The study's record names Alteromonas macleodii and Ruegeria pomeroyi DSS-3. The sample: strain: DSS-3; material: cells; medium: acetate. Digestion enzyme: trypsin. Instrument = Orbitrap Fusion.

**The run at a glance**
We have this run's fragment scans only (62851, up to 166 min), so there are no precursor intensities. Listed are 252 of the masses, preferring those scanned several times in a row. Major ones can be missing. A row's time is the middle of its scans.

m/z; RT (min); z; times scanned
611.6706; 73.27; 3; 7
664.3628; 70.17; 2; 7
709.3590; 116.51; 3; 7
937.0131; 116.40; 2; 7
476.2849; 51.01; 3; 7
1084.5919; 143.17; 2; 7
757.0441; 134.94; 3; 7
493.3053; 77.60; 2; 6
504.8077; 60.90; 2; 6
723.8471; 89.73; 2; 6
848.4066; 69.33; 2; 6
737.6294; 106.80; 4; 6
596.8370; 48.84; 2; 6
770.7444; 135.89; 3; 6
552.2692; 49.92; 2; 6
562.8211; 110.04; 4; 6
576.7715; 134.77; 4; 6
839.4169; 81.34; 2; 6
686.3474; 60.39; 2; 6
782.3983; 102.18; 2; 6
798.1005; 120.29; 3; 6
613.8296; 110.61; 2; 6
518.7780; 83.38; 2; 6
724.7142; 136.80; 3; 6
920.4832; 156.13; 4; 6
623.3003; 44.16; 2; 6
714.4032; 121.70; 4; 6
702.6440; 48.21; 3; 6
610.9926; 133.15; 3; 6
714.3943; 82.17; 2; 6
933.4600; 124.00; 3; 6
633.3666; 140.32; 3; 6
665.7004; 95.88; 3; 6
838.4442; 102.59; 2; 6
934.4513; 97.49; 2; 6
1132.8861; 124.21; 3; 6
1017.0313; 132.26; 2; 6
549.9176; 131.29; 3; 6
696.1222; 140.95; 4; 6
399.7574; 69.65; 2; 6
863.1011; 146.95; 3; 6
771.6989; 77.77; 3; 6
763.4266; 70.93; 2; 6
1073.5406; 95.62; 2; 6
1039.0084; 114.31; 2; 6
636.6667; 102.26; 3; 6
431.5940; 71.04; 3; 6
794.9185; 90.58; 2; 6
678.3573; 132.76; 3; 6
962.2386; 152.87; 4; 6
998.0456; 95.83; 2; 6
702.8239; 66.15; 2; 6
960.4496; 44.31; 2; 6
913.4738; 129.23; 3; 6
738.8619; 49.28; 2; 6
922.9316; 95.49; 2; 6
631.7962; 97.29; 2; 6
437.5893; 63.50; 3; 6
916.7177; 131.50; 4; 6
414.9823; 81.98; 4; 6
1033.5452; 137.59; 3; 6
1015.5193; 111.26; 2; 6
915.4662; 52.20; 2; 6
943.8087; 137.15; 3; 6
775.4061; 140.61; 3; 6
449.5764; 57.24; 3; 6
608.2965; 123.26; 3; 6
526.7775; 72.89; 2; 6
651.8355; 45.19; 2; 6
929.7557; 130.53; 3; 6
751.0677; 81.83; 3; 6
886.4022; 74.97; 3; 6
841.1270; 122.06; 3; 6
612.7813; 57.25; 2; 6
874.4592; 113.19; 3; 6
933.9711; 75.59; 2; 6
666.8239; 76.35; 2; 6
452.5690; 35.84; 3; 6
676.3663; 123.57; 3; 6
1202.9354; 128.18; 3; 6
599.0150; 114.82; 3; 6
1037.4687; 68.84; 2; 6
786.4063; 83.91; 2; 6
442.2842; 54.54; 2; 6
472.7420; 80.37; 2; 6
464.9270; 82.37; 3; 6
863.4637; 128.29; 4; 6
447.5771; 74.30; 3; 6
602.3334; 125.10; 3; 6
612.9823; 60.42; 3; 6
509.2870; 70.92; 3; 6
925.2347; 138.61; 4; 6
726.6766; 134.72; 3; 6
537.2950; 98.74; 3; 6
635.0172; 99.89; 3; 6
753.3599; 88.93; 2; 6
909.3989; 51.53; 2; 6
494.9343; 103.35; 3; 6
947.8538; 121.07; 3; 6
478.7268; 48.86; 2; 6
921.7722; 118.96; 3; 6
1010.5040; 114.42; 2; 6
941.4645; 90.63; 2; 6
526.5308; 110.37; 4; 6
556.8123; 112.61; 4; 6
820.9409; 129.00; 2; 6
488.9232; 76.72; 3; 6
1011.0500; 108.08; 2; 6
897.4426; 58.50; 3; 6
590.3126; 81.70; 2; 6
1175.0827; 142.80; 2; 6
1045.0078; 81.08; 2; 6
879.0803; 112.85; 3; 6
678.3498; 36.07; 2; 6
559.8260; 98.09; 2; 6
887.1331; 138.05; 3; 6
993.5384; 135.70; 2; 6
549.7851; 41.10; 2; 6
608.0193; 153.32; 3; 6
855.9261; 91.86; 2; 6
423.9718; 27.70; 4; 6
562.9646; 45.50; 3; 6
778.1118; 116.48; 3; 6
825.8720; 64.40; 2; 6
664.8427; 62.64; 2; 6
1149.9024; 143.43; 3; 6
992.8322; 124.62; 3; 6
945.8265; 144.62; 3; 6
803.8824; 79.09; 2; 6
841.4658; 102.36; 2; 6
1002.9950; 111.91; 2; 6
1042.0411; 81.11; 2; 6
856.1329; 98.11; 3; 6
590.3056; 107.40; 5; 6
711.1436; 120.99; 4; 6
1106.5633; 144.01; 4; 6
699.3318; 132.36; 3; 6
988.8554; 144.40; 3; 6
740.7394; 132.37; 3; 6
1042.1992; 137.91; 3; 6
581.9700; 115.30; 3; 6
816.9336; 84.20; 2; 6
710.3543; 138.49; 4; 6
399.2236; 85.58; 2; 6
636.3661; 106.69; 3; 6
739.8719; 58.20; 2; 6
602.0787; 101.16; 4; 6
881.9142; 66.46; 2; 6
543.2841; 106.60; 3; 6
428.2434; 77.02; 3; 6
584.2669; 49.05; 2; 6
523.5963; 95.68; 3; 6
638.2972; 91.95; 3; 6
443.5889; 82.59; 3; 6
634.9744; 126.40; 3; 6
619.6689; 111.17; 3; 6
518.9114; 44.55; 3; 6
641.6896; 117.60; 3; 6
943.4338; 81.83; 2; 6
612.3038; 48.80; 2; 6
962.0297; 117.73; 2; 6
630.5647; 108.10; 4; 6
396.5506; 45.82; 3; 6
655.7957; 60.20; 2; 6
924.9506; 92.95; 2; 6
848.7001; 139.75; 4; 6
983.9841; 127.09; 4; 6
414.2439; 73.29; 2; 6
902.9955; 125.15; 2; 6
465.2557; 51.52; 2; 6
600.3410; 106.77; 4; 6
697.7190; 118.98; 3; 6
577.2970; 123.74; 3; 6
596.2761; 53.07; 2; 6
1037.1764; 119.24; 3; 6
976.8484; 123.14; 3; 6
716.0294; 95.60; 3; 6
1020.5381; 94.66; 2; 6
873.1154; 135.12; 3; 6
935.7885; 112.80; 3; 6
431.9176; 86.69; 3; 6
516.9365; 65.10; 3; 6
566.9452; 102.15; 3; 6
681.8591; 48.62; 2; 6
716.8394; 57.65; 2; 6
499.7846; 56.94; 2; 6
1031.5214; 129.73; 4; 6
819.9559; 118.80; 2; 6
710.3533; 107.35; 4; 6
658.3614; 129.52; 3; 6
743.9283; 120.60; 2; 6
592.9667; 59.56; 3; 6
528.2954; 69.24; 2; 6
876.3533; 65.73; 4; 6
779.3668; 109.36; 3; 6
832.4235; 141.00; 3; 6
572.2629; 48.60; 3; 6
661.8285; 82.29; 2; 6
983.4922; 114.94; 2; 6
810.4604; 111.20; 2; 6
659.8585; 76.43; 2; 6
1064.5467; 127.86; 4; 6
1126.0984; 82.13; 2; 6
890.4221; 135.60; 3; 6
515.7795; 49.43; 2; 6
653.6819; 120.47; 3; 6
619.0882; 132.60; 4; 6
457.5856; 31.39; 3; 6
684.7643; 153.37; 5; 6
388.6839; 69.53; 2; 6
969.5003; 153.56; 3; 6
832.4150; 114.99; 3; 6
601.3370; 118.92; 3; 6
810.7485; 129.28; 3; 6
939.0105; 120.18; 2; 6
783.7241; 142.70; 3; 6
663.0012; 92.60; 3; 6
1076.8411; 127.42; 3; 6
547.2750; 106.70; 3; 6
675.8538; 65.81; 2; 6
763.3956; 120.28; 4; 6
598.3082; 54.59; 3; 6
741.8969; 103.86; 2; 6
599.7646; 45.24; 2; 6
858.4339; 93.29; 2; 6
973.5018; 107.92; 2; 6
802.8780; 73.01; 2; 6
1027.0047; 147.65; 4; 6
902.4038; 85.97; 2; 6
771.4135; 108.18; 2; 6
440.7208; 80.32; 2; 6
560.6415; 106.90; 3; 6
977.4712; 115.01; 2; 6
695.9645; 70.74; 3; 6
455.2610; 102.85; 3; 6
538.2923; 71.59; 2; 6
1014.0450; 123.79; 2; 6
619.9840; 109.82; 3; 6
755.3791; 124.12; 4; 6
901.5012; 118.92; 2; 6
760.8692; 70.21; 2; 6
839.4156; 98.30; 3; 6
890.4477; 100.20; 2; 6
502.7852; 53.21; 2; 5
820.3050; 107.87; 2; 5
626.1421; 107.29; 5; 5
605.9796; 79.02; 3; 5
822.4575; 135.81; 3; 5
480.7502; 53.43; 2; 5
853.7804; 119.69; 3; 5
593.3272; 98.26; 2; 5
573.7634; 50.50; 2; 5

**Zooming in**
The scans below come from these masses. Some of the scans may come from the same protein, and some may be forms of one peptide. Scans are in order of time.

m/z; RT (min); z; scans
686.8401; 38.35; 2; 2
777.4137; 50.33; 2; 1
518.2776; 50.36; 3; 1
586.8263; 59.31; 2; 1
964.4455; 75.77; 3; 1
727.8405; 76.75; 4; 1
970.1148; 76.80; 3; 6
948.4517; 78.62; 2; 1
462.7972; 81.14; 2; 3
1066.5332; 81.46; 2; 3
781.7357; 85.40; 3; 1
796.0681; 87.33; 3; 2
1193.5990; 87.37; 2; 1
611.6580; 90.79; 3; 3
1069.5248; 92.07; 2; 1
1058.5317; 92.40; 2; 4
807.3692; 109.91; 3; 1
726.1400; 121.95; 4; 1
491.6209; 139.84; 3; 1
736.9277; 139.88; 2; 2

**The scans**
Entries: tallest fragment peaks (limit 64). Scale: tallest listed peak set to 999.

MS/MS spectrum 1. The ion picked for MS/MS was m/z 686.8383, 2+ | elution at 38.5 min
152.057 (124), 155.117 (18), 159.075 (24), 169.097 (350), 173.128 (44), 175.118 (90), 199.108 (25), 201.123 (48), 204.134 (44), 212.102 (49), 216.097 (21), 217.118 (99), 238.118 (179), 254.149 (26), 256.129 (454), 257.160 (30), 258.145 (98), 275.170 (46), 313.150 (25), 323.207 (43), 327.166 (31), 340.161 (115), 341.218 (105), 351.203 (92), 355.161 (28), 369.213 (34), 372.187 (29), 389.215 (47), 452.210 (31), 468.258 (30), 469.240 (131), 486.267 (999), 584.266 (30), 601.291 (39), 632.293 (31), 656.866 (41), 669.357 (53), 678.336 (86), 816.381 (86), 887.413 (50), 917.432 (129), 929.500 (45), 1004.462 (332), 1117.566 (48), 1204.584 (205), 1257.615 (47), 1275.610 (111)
Possible identities:
1. PASLSTNTDPNQK (prob. 99%)
Interpreted peaks: 159.075 int(AS), 169.097 b2, 173.128 int(SL-CO), 201.123 int(SL), 212.102 int(PN), 216.097 int(TN), 238.118 b3-H2O, 256.129 b3, 257.160 y2-H2O, 258.145 y2-NH3, 275.170 y2, 340.161 int(PNQ), 341.218 a4, 351.203 b4-H2O, 369.213 b4, 372.187 y3-NH3, 389.215 y3, 468.258 y4-H2O, 469.240 y4-NH3, 486.267 y4, 584.266 y5-NH3, 601.291 y5, 678.336 p-NH3^2, 816.381 y7, 887.413 b9, 917.432 y8, 1004.462 y9, 1117.566 y10, 1204.584 y11, 1257.615 y12-H2O, 1275.610 y12

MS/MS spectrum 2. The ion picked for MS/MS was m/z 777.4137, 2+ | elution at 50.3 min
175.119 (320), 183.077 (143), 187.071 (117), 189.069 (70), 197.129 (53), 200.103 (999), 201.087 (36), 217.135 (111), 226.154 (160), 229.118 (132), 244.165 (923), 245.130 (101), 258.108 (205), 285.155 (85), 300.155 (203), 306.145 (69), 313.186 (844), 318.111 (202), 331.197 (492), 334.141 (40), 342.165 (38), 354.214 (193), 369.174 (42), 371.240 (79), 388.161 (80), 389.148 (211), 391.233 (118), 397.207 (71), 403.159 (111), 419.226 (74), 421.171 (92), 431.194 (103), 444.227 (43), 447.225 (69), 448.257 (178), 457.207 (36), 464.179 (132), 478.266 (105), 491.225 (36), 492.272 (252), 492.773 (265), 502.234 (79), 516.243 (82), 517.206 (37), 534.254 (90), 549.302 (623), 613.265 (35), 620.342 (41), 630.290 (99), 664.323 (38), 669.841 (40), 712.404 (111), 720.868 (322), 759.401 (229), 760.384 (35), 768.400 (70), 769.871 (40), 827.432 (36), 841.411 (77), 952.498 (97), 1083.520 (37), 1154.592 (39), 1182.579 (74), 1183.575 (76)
Possible identities:
1. GVQAVDRDANGVPVR isolated at M+1 (prob. 85%)
Interpreted peaks: 175.119 y1, 285.155 b3, 354.214 y3-NH3, 371.240 y3, 492.272 y9^2, 492.773 y9^2 iso1, 712.404 y7, 768.400 p-NH3^2, 827.432 y8, 841.411 b8, 1083.520 b11, 1154.592 a12, 1182.579 b12, 1183.575 b12 iso1

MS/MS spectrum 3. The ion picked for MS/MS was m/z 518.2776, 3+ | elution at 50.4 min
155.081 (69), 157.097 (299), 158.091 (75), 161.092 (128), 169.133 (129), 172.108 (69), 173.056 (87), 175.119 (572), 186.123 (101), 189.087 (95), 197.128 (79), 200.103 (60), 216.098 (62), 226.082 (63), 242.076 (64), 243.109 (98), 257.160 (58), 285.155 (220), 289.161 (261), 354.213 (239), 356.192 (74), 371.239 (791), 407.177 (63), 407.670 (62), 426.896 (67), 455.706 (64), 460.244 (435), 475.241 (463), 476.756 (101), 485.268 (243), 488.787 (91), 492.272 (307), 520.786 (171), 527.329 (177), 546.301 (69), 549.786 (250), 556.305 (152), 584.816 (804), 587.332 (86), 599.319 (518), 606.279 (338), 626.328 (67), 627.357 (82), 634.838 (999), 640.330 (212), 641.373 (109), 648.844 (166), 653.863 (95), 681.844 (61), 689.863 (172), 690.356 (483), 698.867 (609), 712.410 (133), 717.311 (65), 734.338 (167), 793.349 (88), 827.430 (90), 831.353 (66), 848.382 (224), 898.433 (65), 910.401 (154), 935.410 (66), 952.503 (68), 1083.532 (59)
Possible identities:
1. GVQAVDRDANGVPVR (prob. 99%)
Interpreted peaks: 157.097 b2, 158.091 y1-NH3, 169.133 int(VP-CO), 172.108 int(QA-CO), 175.119 y1, 186.123 y3^2, 197.128 int(VP), 200.103 int(QA), 243.109 int(ANG), 257.160 a3, 285.155 b3, 354.213 y3-NH3, 356.192 b4, 371.239 y3, 492.272 y9^2, 527.329 y5, 549.786 y10^2, 599.319 y11^2, 626.328 y12-NH3^2, 634.838 y12^2, 641.373 y6, 689.863 b14^2, 690.356 y13-NH3^2, 698.867 y13^2, 712.410 y7, 827.430 y8
Looks chimeric with: TSNQMWGGR, 2+, precursor 518.73. Ions: 189.087 b2, 289.161 y3, 475.241 y4, 606.279 y5, 734.338 y6, 848.382 y7, 935.410 y8

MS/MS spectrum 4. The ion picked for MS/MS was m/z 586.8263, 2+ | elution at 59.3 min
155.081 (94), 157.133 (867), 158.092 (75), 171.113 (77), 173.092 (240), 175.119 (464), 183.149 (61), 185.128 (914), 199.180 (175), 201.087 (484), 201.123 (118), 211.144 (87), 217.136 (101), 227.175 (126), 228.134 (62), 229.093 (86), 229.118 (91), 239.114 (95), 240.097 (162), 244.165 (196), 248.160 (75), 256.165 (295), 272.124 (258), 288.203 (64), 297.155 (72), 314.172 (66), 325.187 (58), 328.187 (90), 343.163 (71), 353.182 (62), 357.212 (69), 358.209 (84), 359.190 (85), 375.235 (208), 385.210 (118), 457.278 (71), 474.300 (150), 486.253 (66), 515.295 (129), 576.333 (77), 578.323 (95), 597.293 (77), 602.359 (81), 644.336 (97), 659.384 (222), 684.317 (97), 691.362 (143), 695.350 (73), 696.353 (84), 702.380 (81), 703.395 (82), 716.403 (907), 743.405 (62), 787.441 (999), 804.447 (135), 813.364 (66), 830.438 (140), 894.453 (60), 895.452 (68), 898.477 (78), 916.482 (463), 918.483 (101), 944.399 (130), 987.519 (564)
Possible identities:
1. ALAEAGGQVSIR isolated at M+1 (prob. 99%)
Interpreted peaks: 157.133 a2, 158.092 y1-NH3, 173.092 int(AE-CO), 175.119 y1, 185.128 b2, 201.087 int(AE), 201.123 int(SI), 228.134 int(QV), 256.165 b3, 272.124 int(AEA), 288.203 y2, 314.172 int(LAE), 357.212 a4, 358.209 y3-NH3, 375.235 y3, 385.210 b4, 457.278 y4-NH3, 474.300 y4, 602.359 y5, 659.384 y6, 716.403 y7, 787.441 y8, 898.477 y9-H2O, 916.482 y9, 987.519 y10

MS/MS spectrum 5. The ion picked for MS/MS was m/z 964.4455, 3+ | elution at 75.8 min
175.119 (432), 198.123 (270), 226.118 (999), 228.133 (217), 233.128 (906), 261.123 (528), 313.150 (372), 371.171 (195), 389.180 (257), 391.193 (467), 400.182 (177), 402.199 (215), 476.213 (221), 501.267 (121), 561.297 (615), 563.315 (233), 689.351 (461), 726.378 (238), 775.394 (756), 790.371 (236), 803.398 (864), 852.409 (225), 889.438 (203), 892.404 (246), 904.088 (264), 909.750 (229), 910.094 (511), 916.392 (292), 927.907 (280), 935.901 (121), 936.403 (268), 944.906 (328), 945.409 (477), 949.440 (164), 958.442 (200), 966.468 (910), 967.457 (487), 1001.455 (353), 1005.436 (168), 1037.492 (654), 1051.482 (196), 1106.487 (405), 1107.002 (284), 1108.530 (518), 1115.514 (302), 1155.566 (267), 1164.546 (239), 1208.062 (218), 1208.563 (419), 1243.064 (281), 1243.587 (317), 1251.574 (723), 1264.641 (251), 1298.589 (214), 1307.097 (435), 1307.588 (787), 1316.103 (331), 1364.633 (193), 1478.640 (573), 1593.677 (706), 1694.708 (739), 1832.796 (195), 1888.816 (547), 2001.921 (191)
Possible identities: no reliable match

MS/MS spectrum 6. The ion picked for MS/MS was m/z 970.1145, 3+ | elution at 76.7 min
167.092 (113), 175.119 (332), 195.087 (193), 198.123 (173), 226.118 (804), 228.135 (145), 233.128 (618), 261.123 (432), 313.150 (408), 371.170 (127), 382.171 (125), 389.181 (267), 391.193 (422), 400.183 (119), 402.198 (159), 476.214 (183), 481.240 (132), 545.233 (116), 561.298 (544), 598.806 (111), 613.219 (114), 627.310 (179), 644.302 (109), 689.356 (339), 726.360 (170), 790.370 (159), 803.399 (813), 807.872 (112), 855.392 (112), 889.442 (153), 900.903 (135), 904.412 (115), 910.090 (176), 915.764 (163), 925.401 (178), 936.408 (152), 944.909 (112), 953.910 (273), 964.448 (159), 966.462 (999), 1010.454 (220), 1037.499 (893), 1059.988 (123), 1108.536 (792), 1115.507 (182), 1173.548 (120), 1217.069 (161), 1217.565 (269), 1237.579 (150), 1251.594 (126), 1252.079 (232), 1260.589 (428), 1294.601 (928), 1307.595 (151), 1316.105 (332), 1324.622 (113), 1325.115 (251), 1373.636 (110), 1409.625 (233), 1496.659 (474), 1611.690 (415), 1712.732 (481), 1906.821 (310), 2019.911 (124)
Possible identities:
1. YPQSSVQVIGHTDSDGEAAYNQGLSER (prob. 99%)
Interpreted peaks: 167.092 int(GH-CO), 175.119 y1, 195.087 int(GH), 198.123 int(PQ-CO), 226.118 int(PQ), 228.135 int(VQ), 233.128 a2, 261.123 b2, 313.150 int(PQS), 371.170 b3-H2O, 389.181 b3, 391.193 y3, 400.183 int(PQSS), 402.198 int(QSSV), 476.214 b4, 545.233 b5-H2O, 561.298 y5, 598.806 b11^2, 627.310 int(PQSSVQ), 644.302 b6-H2O, 689.356 y6, 790.370 b7, 803.399 y7, 807.872 b15^2, 889.442 b8, 900.903 b17^2, 915.764 y26^3, 925.401 y17^2, 944.909 y18-H2O^2, 953.910 y18^2, 964.448 p-NH3^3, 966.462 y8, 1010.454 y19^2, 1037.499 y9, 1059.988 y20^2, 1108.536 y10, 1115.507 y21-NH3^2, 1173.548 y22^2, 1217.069 y23^2, 1217.565 y23^2 iso1, 1237.579 y11, 1252.079 y24-NH3^2, 1260.589 y24^2, 1294.601 y12, 1316.105 y25-NH3^2, 1324.622 y25^2, 1325.115 y25^2 iso1, 1409.625 y13, 1496.659 y14, 1611.690 y15, 1712.732 y16, 1906.821 y18, 2019.911 y19

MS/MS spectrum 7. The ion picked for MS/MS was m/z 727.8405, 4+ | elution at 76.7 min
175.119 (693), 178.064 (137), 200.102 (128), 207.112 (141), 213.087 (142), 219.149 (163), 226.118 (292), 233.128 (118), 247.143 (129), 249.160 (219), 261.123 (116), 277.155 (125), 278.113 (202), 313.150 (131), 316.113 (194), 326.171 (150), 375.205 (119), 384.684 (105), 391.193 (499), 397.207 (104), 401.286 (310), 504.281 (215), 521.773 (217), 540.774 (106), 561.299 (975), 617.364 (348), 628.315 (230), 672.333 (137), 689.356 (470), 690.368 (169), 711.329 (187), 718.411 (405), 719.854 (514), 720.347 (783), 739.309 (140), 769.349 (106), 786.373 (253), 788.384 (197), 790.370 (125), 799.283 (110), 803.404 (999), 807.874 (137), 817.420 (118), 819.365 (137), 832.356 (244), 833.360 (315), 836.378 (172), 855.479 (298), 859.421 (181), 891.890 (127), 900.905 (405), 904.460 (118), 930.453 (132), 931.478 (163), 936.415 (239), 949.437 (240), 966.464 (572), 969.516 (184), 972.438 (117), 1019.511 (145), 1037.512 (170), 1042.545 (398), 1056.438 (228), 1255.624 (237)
The same neutral mass as scan 6, in a different charge state and at about the same time. Shared peaks include scan 6's b17^2, y1, y3, y5, y6, y7, y8 and y9.
Possible identities:
1. YPQSSVQVIGHTDSDGEAAYNQGLSER (prob. 99%)
Interpreted peaks: 175.119 y1, 226.118 int(PQ), 233.128 a2, 261.123 b2, 278.113 int(YN), 313.150 int(PQS), 391.193 y3, 504.281 y4, 561.299 y5, 672.333 y6-NH3, 689.356 y6, 786.373 y7-NH3, 790.370 b7, 803.404 y7, 807.874 b15^2, 836.378 b16^2, 891.890 b17-H2O^2, 900.905 b17^2, 936.415 b18^2, 949.437 y8-NH3, 966.464 y8, 1037.512 y9

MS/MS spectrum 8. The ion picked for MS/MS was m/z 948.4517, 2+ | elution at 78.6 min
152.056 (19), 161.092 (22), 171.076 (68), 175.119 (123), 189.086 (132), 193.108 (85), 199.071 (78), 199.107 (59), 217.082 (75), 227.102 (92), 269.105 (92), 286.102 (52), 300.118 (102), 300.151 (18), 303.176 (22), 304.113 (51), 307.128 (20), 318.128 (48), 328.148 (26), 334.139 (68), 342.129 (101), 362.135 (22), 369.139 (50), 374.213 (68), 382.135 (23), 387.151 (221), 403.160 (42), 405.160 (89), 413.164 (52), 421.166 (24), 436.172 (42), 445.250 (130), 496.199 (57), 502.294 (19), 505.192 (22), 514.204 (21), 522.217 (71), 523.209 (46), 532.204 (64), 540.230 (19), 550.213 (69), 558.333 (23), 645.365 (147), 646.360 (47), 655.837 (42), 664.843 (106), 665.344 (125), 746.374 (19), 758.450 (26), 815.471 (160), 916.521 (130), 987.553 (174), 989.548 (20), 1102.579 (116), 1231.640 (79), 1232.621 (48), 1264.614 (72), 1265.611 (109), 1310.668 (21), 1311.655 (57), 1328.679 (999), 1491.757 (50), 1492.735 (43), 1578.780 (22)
Possible identities:
1. TSESYPEDATGLSIAAQR (prob. 99%)
Interpreted peaks: 161.092 a2, 171.076 b2-H2O, 175.119 y1, 189.086 b2, 199.071 int(SE-H2O), 199.107 int(PE-CO), 217.082 int(SE), 227.102 int(PE), 286.102 int(SES-H2O), 300.118 b3-H2O, 303.176 y2, 304.113 int(SES), 318.128 b3, 342.129 int(PED), 374.213 y3, 387.151 b4-H2O, 405.160 b4, 413.164 int(PEDA), 445.250 y4, 505.192 int(YPED), 550.213 b5-H2O, 558.333 y5, 645.365 y6, 655.837 y13-H2O^2, 664.843 y13^2, 665.344 y13^2 iso1, 746.374 y14^2, 758.450 y7, 815.471 y8, 916.521 y9, 987.553 y10, 1102.579 y11, 1310.668 y13-H2O, 1311.655 y13-NH3, 1328.679 y13, 1578.780 y15

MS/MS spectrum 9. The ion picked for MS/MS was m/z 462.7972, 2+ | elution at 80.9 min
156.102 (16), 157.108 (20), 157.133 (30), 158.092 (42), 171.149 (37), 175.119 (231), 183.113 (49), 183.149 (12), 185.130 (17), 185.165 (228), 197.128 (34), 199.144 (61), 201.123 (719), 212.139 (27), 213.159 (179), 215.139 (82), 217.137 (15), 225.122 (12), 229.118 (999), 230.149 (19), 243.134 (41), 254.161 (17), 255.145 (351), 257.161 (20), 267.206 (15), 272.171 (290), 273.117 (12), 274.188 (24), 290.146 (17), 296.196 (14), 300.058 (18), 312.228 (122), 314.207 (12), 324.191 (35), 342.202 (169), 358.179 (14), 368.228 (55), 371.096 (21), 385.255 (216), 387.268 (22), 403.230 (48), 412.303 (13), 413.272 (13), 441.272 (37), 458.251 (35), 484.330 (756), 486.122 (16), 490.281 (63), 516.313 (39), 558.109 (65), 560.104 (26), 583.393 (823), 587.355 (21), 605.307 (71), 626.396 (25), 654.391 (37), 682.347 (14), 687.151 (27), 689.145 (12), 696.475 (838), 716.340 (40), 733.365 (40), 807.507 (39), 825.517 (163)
Possible identities:
1. VEIVVIPR (prob. 99%)
Interpreted peaks: 157.108 y1-H2O, 158.092 y1-NH3, 171.149 int(VV-CO), 175.119 y1, 185.165 int(IV-CO), 199.144 int(VV), 201.123 a2, 213.159 int(IV), 215.139 int(EI-CO), 225.122 int(EI-H2O), 229.118 b2, 243.134 int(EI), 254.161 y2-H2O, 255.145 y2-NH3, 272.171 y2, 312.228 int(IVV), 314.207 a3, 324.191 b3-H2O, 342.202 b3, 368.228 y3-NH3, 385.255 y3, 441.272 b4, 583.393 y5, 696.475 y6, 807.507 y7-H2O, 825.517 y7

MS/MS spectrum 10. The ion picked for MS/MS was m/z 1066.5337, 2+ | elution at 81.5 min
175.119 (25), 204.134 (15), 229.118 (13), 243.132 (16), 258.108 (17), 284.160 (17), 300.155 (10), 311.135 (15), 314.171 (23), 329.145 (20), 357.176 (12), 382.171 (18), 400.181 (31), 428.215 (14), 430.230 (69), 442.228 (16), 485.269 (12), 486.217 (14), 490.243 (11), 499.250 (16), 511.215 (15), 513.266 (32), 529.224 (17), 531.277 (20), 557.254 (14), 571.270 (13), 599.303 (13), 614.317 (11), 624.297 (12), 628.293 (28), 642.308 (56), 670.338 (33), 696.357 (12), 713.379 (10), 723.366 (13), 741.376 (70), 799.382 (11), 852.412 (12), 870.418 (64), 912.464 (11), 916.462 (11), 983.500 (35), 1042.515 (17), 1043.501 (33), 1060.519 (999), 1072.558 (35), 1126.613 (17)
Possible identities:
1. ISTLGM[Oxidation]GENSPIASNLTPEGK (prob. 90%)
Interpreted peaks: 204.134 y2, 284.160 b3-H2O, 430.230 y4, 513.266 y5-H2O, 531.277 y5, 741.376 y7-NH3, 1126.613 y11

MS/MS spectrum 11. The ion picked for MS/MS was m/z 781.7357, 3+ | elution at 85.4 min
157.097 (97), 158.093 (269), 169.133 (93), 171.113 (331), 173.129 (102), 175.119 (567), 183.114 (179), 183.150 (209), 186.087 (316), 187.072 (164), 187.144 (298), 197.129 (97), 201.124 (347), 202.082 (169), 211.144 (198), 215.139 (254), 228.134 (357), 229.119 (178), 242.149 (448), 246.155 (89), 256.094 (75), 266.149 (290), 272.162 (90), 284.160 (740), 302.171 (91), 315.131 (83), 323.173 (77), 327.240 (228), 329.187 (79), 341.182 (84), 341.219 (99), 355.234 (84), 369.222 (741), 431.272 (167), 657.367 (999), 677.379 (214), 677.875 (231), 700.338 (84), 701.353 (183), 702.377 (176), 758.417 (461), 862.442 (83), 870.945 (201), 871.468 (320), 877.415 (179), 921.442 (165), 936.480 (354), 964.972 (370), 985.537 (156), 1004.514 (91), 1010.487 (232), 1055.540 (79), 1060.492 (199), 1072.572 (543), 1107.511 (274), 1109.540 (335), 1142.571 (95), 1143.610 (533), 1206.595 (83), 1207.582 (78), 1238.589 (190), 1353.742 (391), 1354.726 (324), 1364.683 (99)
Possible identities:
1. ISTLGMGENSPIASNLTPEGKAR (prob. 99%)
Interpreted peaks: 158.093 y1-NH3, 171.113 int(LG), 173.129 a2, 175.119 y1, 183.114 b2-H2O, 183.150 int(PI-CO), 187.072 int(GE), 187.144 int(TL-CO), 197.129 int(TL-H2O), 201.124 b2, 202.082 int(NS), 211.144 int(PI), 215.139 int(TL), 228.134 int(NL), 246.155 y2, 272.162 int(TLG), 284.160 b3-H2O, 302.171 b3, 329.187 y6^2, 431.272 y4, 657.367 y6, 677.379 y13^2, 677.875 y13^2 iso1, 758.417 y7, 862.442 y17-NH3^2, 870.945 y17^2, 964.972 y19^2, 985.537 y9, 1055.540 y10-NH3, 1072.572 y10, 1143.610 y11, 1353.742 y13

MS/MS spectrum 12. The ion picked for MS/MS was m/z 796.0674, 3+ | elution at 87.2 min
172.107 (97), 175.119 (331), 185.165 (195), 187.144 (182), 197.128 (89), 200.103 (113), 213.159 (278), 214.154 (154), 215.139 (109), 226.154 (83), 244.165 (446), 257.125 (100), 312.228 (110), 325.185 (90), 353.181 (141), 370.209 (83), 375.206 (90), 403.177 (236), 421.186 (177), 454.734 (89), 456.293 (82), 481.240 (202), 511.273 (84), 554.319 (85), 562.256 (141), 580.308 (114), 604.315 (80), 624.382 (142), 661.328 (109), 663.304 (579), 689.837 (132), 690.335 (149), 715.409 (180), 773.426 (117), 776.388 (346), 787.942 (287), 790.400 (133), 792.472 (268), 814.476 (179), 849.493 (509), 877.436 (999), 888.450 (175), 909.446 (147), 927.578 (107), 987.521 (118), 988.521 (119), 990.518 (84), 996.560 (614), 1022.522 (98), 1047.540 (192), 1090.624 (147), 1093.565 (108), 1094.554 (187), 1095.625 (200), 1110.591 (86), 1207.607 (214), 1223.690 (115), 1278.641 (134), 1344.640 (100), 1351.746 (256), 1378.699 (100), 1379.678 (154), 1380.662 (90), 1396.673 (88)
Possible identities:
1. QAAELRQELANDGITITNTGDR (prob. 90%)
Interpreted peaks: 172.107 a2, 175.119 y1, 200.103 b2, 454.734 b8-H2O^2, 511.273 b9-H2O^2, 562.256 y5, 661.328 b12-H2O^2, 663.304 y6, 689.837 b13-H2O^2, 690.335 b13-NH3^2, 776.388 y7, 790.400 p-NH3^3, 877.436 y8, 909.446 b8-NH3, 990.518 y9, 1022.522 b9-NH3, 1047.540 y10, 1093.565 b10-NH3, 1110.591 b10, 1207.607 b11-NH3, 1396.673 b13
Looks chimeric with: QIGAQVFGPAPAPIAR, 2+, precursor 796.94. Ions: 370.209 b4, 456.293 y4, 624.382 y6, 792.472 y8, 849.493 y9, 996.560 y10, 1095.625 y11, 1223.690 y12, 1351.746 y14

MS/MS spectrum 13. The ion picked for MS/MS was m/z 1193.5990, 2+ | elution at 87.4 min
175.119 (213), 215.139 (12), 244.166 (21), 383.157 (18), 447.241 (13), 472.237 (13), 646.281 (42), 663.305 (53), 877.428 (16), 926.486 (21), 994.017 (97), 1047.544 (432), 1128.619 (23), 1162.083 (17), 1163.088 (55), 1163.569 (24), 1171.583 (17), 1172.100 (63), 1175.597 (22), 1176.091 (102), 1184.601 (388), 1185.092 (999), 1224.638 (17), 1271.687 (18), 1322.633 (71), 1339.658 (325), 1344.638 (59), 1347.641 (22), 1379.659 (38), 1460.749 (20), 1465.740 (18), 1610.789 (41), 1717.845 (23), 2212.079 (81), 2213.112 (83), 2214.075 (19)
The same neutral mass as scan 12, at another charge and at about the same time. Shared peaks include scan 12's y1, y6, y8 and y10.
Possible identities:
1. QAAELRQELANDGITITNTGDR (prob. 90%)
Interpreted peaks: 175.119 y1, 215.139 int(IT), 383.157 b4-NH3, 646.281 y6-NH3, 663.305 y6, 877.428 y8, 926.486 b8, 994.017 y18^2, 1047.544 y10, 1184.601 p-H2O^2, 1185.092 p-NH3^2, 1224.638 b11, 1322.633 b12-NH3, 1339.658 b12, 1347.641 y13, 1379.659 b13-NH3, 1460.749 y14, 1610.789 b15, 1717.845 y16, 2212.079 b21

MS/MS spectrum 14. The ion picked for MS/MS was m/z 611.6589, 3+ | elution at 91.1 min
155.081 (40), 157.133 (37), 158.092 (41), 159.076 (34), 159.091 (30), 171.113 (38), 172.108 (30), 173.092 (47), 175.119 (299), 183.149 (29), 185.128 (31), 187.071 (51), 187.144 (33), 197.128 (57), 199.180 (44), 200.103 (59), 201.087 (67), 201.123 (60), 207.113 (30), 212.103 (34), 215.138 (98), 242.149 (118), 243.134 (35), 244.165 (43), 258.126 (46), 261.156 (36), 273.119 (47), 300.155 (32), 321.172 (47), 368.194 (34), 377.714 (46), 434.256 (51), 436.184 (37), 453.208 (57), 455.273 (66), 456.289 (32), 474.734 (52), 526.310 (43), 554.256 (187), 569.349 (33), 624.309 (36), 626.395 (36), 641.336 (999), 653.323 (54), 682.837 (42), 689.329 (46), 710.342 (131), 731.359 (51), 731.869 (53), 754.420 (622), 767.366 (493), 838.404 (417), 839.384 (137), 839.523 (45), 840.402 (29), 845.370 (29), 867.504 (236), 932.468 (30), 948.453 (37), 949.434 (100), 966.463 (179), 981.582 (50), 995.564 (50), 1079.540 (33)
Possible identities:
1. RAGAVADILQAGGVTYDR (prob. 99%)
Interpreted peaks: 158.092 y1-NH3, 159.076 int(AD-CO), 171.113 int(AV), 172.108 int(QA-CO), 175.119 y1, 187.071 int(AD), 200.103 int(QA), 201.123 int(VT), 242.149 int(LQ), 273.119 y2-NH3, 300.155 int(ADI), 321.172 b7^2, 377.714 b8^2, 434.256 b9^2, 436.184 y3-NH3, 453.208 y3, 455.273 b5, 474.734 y9-H2O^2, 526.310 b6, 554.256 y4, 624.309 b7-NH3, 641.336 b7, 653.323 y5, 710.342 y6, 754.420 b8, 767.366 y7, 838.404 y8, 867.504 b9, 948.453 y9-H2O, 949.434 y9-NH3, 966.463 y9, 995.564 b10, 1079.540 y10

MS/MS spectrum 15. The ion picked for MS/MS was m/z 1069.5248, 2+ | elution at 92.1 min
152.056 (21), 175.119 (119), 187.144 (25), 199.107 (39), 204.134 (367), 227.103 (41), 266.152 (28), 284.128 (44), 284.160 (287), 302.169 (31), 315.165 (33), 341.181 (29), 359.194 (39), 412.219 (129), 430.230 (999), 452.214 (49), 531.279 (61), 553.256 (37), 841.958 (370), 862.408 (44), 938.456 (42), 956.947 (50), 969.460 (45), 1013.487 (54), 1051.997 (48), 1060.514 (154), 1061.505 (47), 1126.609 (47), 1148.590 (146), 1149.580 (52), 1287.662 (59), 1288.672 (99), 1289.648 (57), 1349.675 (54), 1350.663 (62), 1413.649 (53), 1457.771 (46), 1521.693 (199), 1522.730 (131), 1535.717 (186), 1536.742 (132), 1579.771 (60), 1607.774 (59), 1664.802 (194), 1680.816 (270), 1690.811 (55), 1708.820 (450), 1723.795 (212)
Possible identities: unidentified

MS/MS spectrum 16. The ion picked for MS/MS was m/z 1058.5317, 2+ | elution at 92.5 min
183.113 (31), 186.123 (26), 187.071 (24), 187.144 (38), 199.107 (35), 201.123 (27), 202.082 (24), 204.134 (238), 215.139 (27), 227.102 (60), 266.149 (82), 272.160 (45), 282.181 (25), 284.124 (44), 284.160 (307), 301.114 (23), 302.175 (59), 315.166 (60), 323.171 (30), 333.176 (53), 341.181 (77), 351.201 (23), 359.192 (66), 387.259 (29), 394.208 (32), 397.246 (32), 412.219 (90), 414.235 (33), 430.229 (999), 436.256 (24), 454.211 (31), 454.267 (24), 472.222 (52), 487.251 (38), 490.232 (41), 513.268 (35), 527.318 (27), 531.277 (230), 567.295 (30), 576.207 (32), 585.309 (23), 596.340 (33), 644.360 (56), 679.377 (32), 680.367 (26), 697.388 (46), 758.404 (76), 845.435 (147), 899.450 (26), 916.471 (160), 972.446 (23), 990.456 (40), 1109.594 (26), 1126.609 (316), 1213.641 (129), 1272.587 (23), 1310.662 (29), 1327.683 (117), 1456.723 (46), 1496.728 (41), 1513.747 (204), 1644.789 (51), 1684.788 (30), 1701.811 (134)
Relative to scan 10, this peptide measures about 16.00 Da lighter. Shared peaks include scan 10's y2, y4, y5 and y11.
Possible identities:
1. ISTLGMGENSPIASNLTPEGK (prob. 99%)
Interpreted peaks: 183.113 b2-H2O, 186.123 y2-H2O, 187.071 int(GE), 187.144 int(TL-CO), 199.107 int(TP), 201.123 b2, 202.082 int(NS), 204.134 y2, 215.139 int(TL), 227.102 int(PE), 272.160 int(TLG), 282.181 int(PIA), 284.124 int(PEG), 284.160 b3-H2O, 301.114 int(GEN), 315.166 y3-H2O, 333.176 y3, 359.192 int(STLG), 397.246 b4-H2O, 412.219 y4-H2O, 430.229 y4, 454.267 b5-H2O, 513.268 y5-H2O, 531.277 y5, 585.309 b6-H2O, 596.340 int(PIASNL), 644.360 y6, 758.404 y7, 845.435 y8, 899.450 y9-NH3, 916.471 y9, 972.446 b10-H2O, 990.456 b10, 1126.609 y11, 1213.641 y12, 1310.662 y13-NH3, 1327.683 y13, 1456.723 y14, 1496.728 y15-NH3, 1513.747 y15, 1644.789 y16, 1684.788 y17-NH3, 1701.811 y17

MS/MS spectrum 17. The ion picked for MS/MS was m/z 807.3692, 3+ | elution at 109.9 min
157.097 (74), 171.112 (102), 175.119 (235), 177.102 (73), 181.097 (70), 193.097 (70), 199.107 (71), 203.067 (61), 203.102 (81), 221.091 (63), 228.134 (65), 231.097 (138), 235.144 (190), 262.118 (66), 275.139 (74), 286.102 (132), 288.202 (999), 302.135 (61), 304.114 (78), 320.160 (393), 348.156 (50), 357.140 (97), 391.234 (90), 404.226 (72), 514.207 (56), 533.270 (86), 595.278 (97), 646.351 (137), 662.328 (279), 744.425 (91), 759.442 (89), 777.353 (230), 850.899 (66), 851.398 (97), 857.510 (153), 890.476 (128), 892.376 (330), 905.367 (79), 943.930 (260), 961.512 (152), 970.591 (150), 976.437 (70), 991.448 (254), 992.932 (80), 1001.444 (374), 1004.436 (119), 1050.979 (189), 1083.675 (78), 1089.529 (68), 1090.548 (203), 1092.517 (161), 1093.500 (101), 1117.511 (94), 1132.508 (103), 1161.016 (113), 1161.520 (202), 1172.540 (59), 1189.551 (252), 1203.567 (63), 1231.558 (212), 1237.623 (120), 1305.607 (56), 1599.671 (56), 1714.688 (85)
Possible identities: unidentified
Part of the spectrum fits: SDTAFEAMILETQR, 2+, precursor 806.38. Ions: 175.119 y1, 203.067 b2, 304.114 b3, 404.226 y3, 533.270 y4, 646.351 y5, 890.476 y7, 961.512 y8, 1237.623 y10

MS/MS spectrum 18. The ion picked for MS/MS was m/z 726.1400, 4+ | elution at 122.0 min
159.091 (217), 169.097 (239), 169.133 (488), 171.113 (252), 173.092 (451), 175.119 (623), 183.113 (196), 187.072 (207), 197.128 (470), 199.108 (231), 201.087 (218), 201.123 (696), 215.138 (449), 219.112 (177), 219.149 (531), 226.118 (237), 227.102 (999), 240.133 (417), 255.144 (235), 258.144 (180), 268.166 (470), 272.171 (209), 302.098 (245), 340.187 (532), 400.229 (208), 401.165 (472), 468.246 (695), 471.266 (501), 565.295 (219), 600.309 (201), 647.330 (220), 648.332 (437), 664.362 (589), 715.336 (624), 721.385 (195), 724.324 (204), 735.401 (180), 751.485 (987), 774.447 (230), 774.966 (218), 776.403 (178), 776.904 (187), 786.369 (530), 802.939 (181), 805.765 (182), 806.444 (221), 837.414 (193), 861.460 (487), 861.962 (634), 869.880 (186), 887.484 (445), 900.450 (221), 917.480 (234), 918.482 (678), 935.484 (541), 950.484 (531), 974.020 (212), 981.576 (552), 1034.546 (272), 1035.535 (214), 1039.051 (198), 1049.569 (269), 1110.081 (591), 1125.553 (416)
Possible identities: unidentified

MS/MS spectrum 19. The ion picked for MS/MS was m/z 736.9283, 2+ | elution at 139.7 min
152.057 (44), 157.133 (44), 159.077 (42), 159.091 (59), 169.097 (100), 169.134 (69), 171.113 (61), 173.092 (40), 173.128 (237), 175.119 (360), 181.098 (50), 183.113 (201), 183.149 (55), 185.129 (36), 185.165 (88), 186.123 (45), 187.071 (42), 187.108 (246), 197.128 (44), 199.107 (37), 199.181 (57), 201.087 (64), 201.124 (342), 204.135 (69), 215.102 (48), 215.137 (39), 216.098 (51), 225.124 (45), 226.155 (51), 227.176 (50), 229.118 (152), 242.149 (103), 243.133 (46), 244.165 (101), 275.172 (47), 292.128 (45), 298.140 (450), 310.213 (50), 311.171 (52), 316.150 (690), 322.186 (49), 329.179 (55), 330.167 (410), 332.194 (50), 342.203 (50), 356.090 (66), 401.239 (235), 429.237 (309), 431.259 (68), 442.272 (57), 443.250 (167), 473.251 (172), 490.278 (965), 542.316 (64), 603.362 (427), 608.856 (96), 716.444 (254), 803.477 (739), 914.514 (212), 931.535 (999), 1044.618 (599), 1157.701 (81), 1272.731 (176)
Possible identities:
1. VTDLLQSLLPAFR (prob. 99%)
Interpreted peaks: 169.097 int(PA), 173.128 a2, 175.119 y1, 183.113 b2-H2O, 199.181 int(LL-CO), 201.124 b2, 216.098 int(QS), 227.176 int(LL), 229.118 int(DL), 242.149 int(LQ), 298.140 b3-H2O, 311.171 int(LQS-H2O), 316.150 b3, 322.186 y2, 329.179 int(LQS), 330.167 int(TDL), 342.203 int(DLL), 401.239 a4, 429.237 b4, 443.250 int(TDLL), 473.251 y4-NH3, 490.278 y4, 542.316 b5, 603.362 y5, 716.444 y6, 803.477 y7, 914.514 y8-NH3, 931.535 y8, 1044.618 y9, 1157.701 y10, 1272.731 y11

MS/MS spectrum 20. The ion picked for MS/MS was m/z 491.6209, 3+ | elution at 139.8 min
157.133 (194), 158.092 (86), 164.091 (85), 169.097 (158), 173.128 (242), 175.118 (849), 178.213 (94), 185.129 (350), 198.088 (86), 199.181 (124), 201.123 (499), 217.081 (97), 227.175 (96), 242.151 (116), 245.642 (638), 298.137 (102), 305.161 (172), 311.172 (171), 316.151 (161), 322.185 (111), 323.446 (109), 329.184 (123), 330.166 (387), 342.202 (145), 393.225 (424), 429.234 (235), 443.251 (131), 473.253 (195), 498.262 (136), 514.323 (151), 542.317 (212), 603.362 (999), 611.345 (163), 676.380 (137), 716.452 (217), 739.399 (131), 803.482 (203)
Same neutral mass as scan 19, in a different charge state and at about the same time. The peaks in common include that scan's b3, b4, b5, y1, y2, y5, y6 and y7.
Possible identities:
1. VTDLLQSLLPAFR (prob. 99%)
Interpreted peaks: 158.092 y1-NH3, 169.097 int(PA), 173.128 a2, 175.118 y1, 199.181 int(LL-CO), 201.123 b2, 217.081 int(TD), 227.175 int(LL), 242.151 int(LQ), 245.642 y4^2, 298.137 b3-H2O, 305.161 y2-NH3, 311.172 int(LQS-H2O), 316.151 b3, 322.185 y2, 329.184 int(LQS), 330.166 int(TDL), 342.202 int(DLL), 393.225 y3, 429.234 b4, 443.251 int(TDLL), 473.253 y4-NH3, 514.323 a5, 542.317 b5, 603.362 y5, 716.452 y6, 739.399 b7-H2O, 803.482 y7

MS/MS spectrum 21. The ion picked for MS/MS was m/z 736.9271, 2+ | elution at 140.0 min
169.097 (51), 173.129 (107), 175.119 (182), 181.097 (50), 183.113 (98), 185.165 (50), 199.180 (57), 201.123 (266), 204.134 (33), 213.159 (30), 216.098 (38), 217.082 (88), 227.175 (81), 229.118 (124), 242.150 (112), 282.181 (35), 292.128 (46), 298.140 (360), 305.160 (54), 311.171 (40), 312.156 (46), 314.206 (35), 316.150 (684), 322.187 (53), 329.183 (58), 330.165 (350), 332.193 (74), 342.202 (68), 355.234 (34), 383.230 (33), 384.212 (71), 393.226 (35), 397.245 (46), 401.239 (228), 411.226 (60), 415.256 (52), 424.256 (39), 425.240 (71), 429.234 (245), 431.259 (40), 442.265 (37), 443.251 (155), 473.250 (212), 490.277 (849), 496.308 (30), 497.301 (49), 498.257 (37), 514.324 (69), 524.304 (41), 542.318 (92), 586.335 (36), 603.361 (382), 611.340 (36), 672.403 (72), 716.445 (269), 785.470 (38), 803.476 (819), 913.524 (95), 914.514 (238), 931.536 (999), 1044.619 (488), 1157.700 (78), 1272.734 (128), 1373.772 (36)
The same neutral mass as scan 20, in a different charge state and at about the same time. The peaks in common include scan 20's b4, b5, y1, y2, y3, y5, y6 and y7.
Possible identities:
1. VTDLLQSLLPAFR (prob. 99%)
Interpreted peaks: 169.097 int(PA), 173.129 a2, 175.119 y1, 183.113 b2-H2O, 199.180 int(LL-CO), 201.123 b2, 216.098 int(QS), 217.082 int(TD), 227.175 int(LL), 229.118 int(DL), 242.150 int(LQ), 282.181 int(LPA), 298.140 b3-H2O, 305.160 y2-NH3, 311.171 int(LQS-H2O), 312.156 int(TDL-H2O), 314.206 int(SLL), 316.150 b3, 322.187 y2, 329.183 int(LQS), 330.165 int(TDL), 342.202 int(DLL), 355.234 int(LLQ), 393.226 y3, 401.239 a4, 411.226 b4-H2O, 429.234 b4, 442.265 int(LLQS), 443.251 int(TDLL), 473.250 y4-NH3, 490.277 y4, 514.324 a5, 524.304 b5-H2O, 542.318 b5, 586.335 y5-NH3, 603.361 y5, 716.445 y6, 785.470 y7-H2O, 803.476 y7, 913.524 y8-H2O, 914.514 y8-NH3, 931.536 y8, 1044.619 y9, 1157.700 y10, 1272.734 y11, 1373.772 y12

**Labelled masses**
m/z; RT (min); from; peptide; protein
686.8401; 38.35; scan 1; PASLSTNTDPNQK; OmpA domain protein (Q5LMI7)
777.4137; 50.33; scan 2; GVQAVDRDANGVPVR isolated at M+1; Lipase, putative (Q5LP48)
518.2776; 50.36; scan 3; GVQAVDRDANGVPVR; Lipase, putative (Q5LP48)
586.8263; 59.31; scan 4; ALAEAGGQVSIR isolated at M+1; SPO0713
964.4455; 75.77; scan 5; not assigned; -
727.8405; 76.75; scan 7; YPQSSVQVIGHTDSDGEAAYNQGLSER; OmpA domain protein (Q5LMI7)
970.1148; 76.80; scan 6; YPQSSVQVIGHTDSDGEAAYNQGLSER; OmpA domain protein (Q5LMI7)
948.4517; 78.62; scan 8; TSESYPEDATGLSIAAQR; Lipase, putative (Q5LP48)
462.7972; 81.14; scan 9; VEIVVIPR; OmpA domain protein (Q5LMI7)
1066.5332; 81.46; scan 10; ISTLGM[Oxidation]GENSPIASNLTPEGK; OmpA domain protein (Q5LMI7)
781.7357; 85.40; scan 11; ISTLGMGENSPIASNLTPEGKAR; OmpA domain protein (Q5LMI7)
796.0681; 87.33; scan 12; QAAELRQELANDGITITNTGDR; OmpA domain protein (Q5LMI7)
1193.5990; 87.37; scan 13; QAAELRQELANDGITITNTGDR; OmpA domain protein (Q5LMI7)
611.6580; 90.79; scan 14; RAGAVADILQAGGVTYDR; OmpA domain protein (Q5LMI7)
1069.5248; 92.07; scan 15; not assigned; -
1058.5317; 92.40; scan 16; ISTLGMGENSPIASNLTPEGK; OmpA domain protein (Q5LMI7)
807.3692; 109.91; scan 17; not assigned; -
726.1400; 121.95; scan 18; not assigned; -
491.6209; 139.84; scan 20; VTDLLQSLLPAFR; SPO0713
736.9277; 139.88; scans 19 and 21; VTDLLQSLLPAFR; SPO0713

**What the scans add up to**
- Scans 1, 6, 7, 9, 10, 11, 12, 13, 14 and 16: 7 peptides of OmpA domain protein (SPO3576, Q5LMI7). These scans cover residues 24-36, 85-106, 142-209 and 213-220 of its 221 residues.
- Scans 2, 3 and 8: 2 peptides of Lipase, putative (SPO3002, Q5LP48). These scans cover residues 18-35 and 52-66 of its 307 residues.
- Scans 4, 19, 20 and 21: 2 peptides of Nucleotide-binding protein SPO0713 (SPO0713, Q5LVI8). These scans cover residues 217-229 and 259-270 of its 284 residues.